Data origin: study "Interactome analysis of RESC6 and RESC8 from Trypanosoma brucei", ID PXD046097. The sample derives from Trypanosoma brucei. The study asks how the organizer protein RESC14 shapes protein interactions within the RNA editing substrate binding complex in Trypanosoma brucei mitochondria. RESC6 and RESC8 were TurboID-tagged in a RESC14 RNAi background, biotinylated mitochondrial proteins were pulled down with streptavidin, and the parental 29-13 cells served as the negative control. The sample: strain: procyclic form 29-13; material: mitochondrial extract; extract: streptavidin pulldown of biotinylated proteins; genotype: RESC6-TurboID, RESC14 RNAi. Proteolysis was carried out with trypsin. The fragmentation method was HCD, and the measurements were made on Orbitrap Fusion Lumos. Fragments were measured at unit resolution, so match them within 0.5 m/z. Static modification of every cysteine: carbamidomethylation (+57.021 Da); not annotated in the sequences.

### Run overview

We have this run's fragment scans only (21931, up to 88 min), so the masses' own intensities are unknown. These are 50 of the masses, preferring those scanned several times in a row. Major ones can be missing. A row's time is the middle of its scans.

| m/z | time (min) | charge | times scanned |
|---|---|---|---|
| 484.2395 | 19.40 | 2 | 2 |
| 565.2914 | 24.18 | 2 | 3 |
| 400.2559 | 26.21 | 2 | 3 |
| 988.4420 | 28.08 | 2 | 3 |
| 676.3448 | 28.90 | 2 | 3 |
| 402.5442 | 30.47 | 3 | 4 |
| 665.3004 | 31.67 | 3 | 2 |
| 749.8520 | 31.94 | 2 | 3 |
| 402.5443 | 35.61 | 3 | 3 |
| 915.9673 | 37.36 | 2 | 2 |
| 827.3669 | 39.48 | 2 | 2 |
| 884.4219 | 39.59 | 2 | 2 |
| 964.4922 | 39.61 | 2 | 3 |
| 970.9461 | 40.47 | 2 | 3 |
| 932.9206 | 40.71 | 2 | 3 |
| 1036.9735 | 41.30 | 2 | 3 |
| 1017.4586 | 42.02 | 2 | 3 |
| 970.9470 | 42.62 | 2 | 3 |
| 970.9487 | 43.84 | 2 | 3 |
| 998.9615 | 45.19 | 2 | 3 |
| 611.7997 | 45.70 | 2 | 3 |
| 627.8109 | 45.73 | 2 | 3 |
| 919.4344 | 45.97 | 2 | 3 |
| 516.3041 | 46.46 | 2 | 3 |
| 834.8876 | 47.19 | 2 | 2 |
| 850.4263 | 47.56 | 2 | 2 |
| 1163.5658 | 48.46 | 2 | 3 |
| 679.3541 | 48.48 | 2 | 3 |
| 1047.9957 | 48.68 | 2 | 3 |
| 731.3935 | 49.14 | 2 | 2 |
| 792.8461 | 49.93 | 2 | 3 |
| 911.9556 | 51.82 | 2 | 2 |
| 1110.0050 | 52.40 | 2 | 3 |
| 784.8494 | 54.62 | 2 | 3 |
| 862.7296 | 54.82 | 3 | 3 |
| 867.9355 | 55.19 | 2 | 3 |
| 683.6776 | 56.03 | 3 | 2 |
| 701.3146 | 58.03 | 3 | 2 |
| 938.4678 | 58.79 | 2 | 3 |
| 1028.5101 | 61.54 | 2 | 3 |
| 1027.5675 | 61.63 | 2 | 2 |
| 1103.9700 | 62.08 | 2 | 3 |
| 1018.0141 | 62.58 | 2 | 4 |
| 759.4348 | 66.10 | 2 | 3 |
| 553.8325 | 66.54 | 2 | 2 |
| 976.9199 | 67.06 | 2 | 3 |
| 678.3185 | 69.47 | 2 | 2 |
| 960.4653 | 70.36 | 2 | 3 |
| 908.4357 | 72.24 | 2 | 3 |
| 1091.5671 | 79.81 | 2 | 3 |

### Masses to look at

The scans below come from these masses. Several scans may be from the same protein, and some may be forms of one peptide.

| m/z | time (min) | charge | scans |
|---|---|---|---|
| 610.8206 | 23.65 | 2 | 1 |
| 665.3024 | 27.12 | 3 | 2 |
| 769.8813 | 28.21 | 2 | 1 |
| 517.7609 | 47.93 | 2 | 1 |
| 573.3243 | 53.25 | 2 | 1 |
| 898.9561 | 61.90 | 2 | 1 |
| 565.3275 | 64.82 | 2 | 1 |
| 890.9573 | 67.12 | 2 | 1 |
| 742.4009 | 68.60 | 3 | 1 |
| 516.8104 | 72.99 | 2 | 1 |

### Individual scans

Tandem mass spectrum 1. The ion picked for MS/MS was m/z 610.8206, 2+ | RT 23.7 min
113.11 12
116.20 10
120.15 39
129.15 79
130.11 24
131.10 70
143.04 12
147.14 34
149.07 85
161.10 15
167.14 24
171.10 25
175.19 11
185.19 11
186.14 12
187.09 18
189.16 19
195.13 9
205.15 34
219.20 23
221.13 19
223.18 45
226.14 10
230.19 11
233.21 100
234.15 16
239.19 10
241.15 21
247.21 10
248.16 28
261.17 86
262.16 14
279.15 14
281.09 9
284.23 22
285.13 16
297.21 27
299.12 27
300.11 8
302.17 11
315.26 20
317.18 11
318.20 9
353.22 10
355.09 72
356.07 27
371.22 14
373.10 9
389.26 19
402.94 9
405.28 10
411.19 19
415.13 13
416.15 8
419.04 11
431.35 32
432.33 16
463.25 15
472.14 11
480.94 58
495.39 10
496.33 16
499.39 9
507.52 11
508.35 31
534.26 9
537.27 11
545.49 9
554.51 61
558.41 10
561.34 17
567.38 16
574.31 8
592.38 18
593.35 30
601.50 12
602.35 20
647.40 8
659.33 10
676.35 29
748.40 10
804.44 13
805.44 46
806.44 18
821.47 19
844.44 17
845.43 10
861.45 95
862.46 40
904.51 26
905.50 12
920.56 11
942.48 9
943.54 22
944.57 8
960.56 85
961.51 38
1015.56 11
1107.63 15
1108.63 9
Ion assignments: y1 = 147.14, y3 = 318.20, y5 = 561.34, y6 = 676.35, y7 = 804.44, y7²⁺ = 402.94, y8 = 861.45, y8²⁺ = 431.35, y9 = 960.56, y10 = 1107.63, y10²⁺ = 554.51, y1-H2O = 129.15, y6-NH3 = 659.33, y8-NH3 = 844.44, a2 = 233.21, a4 = 389.26, y2 or b2 = 261.17, y9²⁺ or b9²⁺ = 480.94, b9-H2O or y9-H2O = 942.48, immonium F = 120.15, y8-NH3 iso1 = 845.43, y8 iso1 = 862.46, y9 iso1 = 961.51, y10 iso1 = 1108.63
Peptide call: IFVGKDENGNK
Probability: 0.99

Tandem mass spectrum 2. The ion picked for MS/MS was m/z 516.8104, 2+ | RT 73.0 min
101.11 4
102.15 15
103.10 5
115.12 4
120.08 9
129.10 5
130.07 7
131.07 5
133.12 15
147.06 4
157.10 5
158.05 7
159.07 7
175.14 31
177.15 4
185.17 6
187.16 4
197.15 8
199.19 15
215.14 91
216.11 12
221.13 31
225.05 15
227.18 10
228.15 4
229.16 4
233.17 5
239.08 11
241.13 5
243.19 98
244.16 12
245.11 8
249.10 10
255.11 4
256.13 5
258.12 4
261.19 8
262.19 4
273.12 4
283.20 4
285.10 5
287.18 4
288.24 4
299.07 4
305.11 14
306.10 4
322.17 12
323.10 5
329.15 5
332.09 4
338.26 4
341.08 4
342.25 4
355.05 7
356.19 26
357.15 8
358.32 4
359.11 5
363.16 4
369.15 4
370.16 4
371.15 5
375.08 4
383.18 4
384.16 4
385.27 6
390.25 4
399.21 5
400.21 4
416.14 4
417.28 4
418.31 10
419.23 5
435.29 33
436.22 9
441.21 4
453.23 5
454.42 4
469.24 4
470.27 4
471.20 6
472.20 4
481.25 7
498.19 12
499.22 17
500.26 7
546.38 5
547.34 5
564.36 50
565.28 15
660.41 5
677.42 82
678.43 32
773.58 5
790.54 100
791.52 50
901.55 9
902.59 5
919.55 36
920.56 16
Ion assignments: y1 = 175.14, y2 = 322.17, y3 = 435.29, y4 = 564.36, y5 = 677.42, y6 = 790.54, y7 = 919.55, b2 = 243.19, b3 = 356.19, b4 = 469.24, y1-H2O = 157.10, y2-NH3 = 305.11, y3-NH3 = 418.31, y4-H2O = 546.38, y4-NH3 = 547.34, y5-NH3 = 660.41, y7-H2O = 901.55, b2-H2O = 225.05, b3-H2O = 338.26, a2 = 215.14, immonium F = 120.08, b3 iso1 = 357.15, y3 iso1 = 436.22, y4 iso1 = 565.28, y5 iso1 = 678.43, y6 iso1 = 791.52, y7 iso1 = 920.56
Peptide call: LEILELFR
Probability: 0.99

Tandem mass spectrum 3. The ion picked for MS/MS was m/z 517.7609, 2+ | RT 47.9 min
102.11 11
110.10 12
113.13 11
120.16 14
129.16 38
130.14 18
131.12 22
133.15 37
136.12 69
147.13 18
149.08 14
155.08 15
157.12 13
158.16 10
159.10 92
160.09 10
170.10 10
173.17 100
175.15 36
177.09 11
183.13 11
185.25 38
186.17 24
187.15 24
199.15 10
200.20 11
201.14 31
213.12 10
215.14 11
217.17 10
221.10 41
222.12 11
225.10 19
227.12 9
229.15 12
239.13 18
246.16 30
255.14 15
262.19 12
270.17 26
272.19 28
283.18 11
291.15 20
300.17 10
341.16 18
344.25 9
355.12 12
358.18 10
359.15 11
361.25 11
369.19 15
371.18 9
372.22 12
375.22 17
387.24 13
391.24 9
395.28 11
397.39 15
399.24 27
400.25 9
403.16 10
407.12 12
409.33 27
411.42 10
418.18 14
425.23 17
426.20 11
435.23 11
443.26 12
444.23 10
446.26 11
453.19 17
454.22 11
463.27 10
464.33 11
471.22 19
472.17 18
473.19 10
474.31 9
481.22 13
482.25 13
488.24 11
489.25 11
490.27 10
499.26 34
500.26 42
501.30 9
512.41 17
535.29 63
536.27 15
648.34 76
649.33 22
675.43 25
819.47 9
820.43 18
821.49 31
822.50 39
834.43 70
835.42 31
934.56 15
Ion assignments: y1 = 175.15, y2 = 246.16, y3 = 375.22, y4 = 535.29, y5 = 648.34, y6 = 834.43, b2 = 201.14, b3 = 387.24, b4 = 500.26, y1-H2O = 157.12, y2-NH3 = 229.15, y3-NH3 = 358.18, b2-H2O = 183.13, b3-H2O = 369.19, b4-H2O = 482.25, a2 = 173.17, a3 = 359.15, immonium W = 159.10, b4 iso1 = 501.30, y4 iso1 = 536.27, y5 iso1 = 649.33, y6 iso1 = 835.42
Peptide call: SLWLCEAR
Probability: 0.99

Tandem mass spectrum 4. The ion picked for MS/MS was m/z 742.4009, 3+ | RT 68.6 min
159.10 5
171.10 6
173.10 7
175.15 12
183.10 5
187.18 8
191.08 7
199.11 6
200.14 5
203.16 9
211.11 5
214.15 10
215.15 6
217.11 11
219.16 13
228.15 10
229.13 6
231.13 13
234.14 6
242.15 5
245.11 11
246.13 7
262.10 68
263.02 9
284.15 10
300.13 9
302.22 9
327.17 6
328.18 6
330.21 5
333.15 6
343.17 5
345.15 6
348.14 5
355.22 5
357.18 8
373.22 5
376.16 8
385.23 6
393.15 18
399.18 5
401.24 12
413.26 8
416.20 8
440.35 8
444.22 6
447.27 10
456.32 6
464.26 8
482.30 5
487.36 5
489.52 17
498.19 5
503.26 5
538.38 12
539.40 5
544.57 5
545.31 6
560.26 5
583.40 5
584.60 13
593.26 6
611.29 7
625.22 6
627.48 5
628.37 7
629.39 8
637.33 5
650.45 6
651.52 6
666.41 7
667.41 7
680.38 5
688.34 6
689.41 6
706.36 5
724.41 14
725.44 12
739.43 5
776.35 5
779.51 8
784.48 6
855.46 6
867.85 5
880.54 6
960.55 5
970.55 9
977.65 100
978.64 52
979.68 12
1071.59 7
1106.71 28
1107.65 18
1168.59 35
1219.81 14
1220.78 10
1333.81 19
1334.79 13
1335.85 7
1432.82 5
Ion assignments: y1 = 175.15, y3 = 401.24, y4 = 538.38, y5 = 666.41, y6 = 779.51, y7 = 880.54, y8 = 977.65, y8²⁺ = 489.52, y9 = 1106.71, y10 = 1219.81, y11 = 1333.81, y11²⁺ = 667.41, y12 = 1432.82, b2 = 262.10, b3 = 393.15, b2-NH3 = 245.11, b3-NH3 = 376.16, b7-NH3 = 776.35, a2 = 234.14, a4 = 464.26, y4 iso1 = 539.40, y8 iso1 = 978.64, y9 iso1 = 1107.65, y10 iso1 = 1220.78, y11 iso1 = 1334.79
Peptide call: FNMVATEVNLEPTLQHLIR
Probability: 0.99

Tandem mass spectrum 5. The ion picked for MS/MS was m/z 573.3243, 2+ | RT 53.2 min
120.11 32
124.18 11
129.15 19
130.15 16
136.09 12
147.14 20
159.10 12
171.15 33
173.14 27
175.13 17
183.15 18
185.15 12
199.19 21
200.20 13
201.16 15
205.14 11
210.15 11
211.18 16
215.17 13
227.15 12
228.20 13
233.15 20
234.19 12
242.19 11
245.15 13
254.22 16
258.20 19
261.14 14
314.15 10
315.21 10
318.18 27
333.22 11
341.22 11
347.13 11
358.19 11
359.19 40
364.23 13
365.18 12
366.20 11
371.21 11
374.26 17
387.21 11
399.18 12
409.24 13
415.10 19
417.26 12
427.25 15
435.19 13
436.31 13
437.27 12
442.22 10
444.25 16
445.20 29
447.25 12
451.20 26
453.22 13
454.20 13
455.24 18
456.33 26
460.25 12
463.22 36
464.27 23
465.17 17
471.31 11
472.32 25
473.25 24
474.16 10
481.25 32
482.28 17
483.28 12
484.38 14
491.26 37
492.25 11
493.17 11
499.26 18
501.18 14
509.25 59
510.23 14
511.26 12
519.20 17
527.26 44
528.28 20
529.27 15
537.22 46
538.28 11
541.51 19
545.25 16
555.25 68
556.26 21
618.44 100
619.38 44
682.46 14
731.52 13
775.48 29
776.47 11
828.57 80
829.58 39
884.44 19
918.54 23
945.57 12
Ion assignments: y1 = 147.14, y3 = 374.26, y5 = 618.44, y6 = 731.52, y7 = 828.57, b2 = 171.15, b3 = 318.18, y1-H2O = 129.15, y2-H2O = 242.19, a4 = 387.21, immonium F = 120.11, y5 iso1 = 619.38, y7 iso1 = 829.58
Peptide call: LGM[+15.9949]PLPFNIK
Probability: 0.98

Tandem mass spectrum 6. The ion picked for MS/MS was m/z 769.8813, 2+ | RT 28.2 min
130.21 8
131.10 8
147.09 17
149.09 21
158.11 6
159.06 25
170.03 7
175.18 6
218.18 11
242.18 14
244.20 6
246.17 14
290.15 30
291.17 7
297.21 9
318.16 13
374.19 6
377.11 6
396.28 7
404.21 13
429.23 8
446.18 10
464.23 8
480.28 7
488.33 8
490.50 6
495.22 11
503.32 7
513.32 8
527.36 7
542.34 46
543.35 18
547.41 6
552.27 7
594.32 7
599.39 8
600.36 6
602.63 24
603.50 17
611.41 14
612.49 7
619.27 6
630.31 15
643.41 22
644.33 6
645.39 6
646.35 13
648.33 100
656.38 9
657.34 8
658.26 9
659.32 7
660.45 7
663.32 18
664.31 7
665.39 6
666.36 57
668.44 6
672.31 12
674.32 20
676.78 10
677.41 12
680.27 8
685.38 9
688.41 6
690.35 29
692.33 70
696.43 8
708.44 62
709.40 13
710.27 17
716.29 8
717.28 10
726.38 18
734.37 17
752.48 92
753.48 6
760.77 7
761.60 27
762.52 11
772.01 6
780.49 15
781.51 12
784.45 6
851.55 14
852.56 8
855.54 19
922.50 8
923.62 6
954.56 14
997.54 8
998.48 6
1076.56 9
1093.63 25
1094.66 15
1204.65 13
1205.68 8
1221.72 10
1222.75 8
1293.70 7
Ion assignments: y1 = 147.09, y2 = 246.17, y3 = 374.19, y5 = 542.34, y6 = 643.41, y7 = 780.49, y8 = 851.55, y9 = 922.50, y11 = 1093.63, y11²⁺ = 547.41, y12 = 1221.72, y12²⁺ = 611.41, y13²⁺ = 676.78, b2 = 318.16, b3 = 446.18, b4 = 503.32, b6 = 688.41, b9 = 997.54, b12 = 1293.70, y1-NH3 = 130.21, y12-NH3 = 1204.65, b3-NH3 = 429.23, b5-H2O = 599.39, a2 = 290.15, a6 = 660.45, b10-H2O or y11-NH3 = 1076.56, y5 iso1 = 543.35, y6 iso1 = 644.33, y8 iso1 = 852.56, b9 iso1 = 998.48, y11 iso1 = 1094.66, y12-NH3 iso1 = 1205.68, y12 iso1 = 1222.75
Peptide call: WMQGNAAHTPAQVK
Probability: 0.99

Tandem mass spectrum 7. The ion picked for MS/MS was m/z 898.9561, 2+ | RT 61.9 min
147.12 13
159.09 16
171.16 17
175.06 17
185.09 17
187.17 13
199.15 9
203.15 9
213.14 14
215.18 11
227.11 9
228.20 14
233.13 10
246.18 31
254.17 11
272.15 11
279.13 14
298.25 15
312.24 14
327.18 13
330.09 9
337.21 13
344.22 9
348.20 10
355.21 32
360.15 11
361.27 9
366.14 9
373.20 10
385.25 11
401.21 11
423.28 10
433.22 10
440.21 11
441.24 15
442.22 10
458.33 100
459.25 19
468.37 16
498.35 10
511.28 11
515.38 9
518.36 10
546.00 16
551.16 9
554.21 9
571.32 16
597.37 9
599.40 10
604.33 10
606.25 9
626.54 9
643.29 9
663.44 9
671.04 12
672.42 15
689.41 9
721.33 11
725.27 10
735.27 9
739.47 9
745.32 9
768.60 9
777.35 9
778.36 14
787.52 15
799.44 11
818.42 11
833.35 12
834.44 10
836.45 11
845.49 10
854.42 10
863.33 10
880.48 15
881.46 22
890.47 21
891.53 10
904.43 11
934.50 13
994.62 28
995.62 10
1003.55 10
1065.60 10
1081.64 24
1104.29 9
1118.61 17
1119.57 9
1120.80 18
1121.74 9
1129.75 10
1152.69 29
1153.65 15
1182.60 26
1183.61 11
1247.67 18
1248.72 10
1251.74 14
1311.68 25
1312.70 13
Ion assignments: y1 = 175.06, y3 = 401.21, y4 = 515.38, y9 = 994.62, y10 = 1065.60, y11 = 1152.69, y12 = 1251.74, y12²⁺ = 626.54, b2 = 213.14, b3 = 360.15, b4 = 546.00, a2 = 185.09, immonium W = 159.09, y9 iso1 = 995.62, y11 iso1 = 1153.65
Peptide call: DPM[+15.9949]WVSAPGLLVNPER
Probability: 0.98

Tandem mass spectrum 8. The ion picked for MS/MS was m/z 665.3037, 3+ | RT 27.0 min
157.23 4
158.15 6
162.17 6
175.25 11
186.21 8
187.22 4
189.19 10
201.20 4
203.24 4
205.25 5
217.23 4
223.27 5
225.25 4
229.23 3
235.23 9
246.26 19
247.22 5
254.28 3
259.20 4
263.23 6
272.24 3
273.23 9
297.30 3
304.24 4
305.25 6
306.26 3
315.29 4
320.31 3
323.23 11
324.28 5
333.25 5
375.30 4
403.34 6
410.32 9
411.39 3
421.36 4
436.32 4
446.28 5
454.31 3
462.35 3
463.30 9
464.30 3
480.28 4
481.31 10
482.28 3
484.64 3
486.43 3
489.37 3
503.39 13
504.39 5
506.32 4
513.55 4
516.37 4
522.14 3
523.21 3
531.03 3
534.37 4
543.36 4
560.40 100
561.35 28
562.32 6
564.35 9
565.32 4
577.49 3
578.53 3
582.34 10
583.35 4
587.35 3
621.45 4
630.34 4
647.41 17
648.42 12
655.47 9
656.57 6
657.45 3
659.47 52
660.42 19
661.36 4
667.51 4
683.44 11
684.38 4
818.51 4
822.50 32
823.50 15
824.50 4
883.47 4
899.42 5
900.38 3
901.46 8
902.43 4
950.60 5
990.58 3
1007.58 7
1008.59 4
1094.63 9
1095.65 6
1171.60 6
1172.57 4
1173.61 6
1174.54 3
Ion assignments: nothing assigned
Peptide call: no confident match

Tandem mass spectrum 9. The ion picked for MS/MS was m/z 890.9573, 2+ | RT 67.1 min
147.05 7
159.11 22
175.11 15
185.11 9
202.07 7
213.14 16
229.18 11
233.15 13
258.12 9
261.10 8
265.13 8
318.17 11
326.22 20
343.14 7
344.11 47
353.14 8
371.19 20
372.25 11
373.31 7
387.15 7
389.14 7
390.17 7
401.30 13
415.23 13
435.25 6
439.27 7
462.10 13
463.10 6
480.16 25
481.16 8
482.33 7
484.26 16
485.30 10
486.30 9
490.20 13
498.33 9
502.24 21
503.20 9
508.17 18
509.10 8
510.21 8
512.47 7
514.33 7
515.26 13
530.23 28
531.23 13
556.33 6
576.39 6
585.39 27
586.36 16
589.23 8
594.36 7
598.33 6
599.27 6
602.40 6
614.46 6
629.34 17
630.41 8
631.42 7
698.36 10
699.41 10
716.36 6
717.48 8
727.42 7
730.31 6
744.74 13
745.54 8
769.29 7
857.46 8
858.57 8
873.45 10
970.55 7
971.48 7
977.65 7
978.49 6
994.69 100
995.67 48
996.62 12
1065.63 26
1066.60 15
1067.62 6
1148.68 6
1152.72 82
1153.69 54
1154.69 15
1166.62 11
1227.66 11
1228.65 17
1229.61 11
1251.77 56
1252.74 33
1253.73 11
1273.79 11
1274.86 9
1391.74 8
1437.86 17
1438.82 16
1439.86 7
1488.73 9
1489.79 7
Against scan 7, this peptide measures about 16.00 Da lighter. Shared peaks include scan 7's b2, y1, y3, y4, y9, y10, y11 and y12. Moved by the same mass: that scan's b3 to 344.11, b4 to 530.23.
Ion assignments: y1 = 175.11, y3 = 401.30, y4 = 515.26, y5 = 614.46, y6 = 727.42, y9 = 994.69, y10 = 1065.63, y11 = 1152.72, y12 = 1251.77, y13 = 1437.86, b2 = 213.14, b3 = 344.11, b4 = 530.23, b5 = 629.34, b6 = 716.36, y9-NH3 = 977.65, b3-H2O = 326.22, b6-H2O = 698.36, b7-H2O = 769.29, a2 = 185.11, a4 = 502.24, immonium W = 159.11, b4 iso1 = 531.23, b5 iso1 = 630.41, y9 iso1 = 995.67, y10 iso1 = 1066.60, y11 iso1 = 1153.69, y12 iso1 = 1252.74, y13 iso1 = 1438.82
Peptide call: DPMWVSAPGLLVNPER
Probability: 0.99

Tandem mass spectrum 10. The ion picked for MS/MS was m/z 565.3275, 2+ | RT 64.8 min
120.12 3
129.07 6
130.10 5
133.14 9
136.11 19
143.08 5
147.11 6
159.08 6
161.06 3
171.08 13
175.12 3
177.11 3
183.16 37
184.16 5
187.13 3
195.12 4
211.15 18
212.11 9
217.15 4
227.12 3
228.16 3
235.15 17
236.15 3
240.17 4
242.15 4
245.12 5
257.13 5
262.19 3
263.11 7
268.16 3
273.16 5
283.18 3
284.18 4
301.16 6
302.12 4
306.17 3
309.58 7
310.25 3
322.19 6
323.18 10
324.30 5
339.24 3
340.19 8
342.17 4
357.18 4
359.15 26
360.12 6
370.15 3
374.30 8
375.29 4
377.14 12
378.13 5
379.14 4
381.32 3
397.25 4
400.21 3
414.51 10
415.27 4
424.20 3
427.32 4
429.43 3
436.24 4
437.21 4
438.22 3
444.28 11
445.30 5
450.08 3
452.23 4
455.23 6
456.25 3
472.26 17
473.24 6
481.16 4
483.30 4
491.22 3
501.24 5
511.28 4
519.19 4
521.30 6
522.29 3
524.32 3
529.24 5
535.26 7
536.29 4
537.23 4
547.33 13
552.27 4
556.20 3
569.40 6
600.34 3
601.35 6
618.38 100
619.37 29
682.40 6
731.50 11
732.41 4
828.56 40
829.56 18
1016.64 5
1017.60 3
Relative to scan 5, the neutral mass is about 15.99 Da lighter. Shared peaks include scan 5's b2, y1, y3, y5, y6 and y7.
Ion assignments: y1 = 147.11, y3 = 374.30, y4 = 521.30, y5 = 618.38, y6 = 731.50, y7 = 828.56, y9 = 1016.64, b2 = 171.08, y5-NH3 = 601.35, b3-H2O = 284.18, b4-H2O = 381.32, a2 = 143.08, immonium F = 120.12, y5 iso1 = 619.37, y6 iso1 = 732.41, y7 iso1 = 829.56, y9 iso1 = 1017.60
Peptide call: LGMPLPFNIK
Probability: 0.99

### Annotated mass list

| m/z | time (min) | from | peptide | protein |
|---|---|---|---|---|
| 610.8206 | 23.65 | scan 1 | IFVGKDENGNK | Uncharacterized protein (Q38DE6) |
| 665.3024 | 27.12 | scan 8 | unknown | - |
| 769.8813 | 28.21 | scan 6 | WMQGNAAHTPAQVK | Uncharacterized protein (Q38DE6) |
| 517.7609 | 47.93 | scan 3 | SLWLCEAR | Piwi-like protein 1 (Q38C22) |
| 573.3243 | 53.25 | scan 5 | LGM[+15.9949]PLPFNIK | Uncharacterized protein (Q38DE6) |
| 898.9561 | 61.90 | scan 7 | DPM[+15.9949]WVSAPGLLVNPER | Uncharacterized protein (Q38DE6) |
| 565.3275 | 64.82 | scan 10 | LGMPLPFNIK | Uncharacterized protein (Q38DE6) |
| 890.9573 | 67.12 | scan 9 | DPMWVSAPGLLVNPER | Uncharacterized protein (Q38DE6) |
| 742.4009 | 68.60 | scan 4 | FNMVATEVNLEPTLQHLIR | Piwi-like protein 1 (Q38C22) |
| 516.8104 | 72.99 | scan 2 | LEILELFR | Piwi-like protein 1 (Q38C22) |

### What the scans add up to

- Scans 1, 5, 6, 7, 9 and 10: 4 peptides of Uncharacterized protein (Tb09.211.3630, Q38DE6). These scans cover residues 100-110, 149-162, 173-182 and 198-213 of its 271 residues.
- Scans 2, 3 and 4: 3 peptides of Piwi-like protein 1 (Tb10.70.5520, Q38C22). These scans cover residues 68-75, 567-585 and 634-641 of its 1102 residues.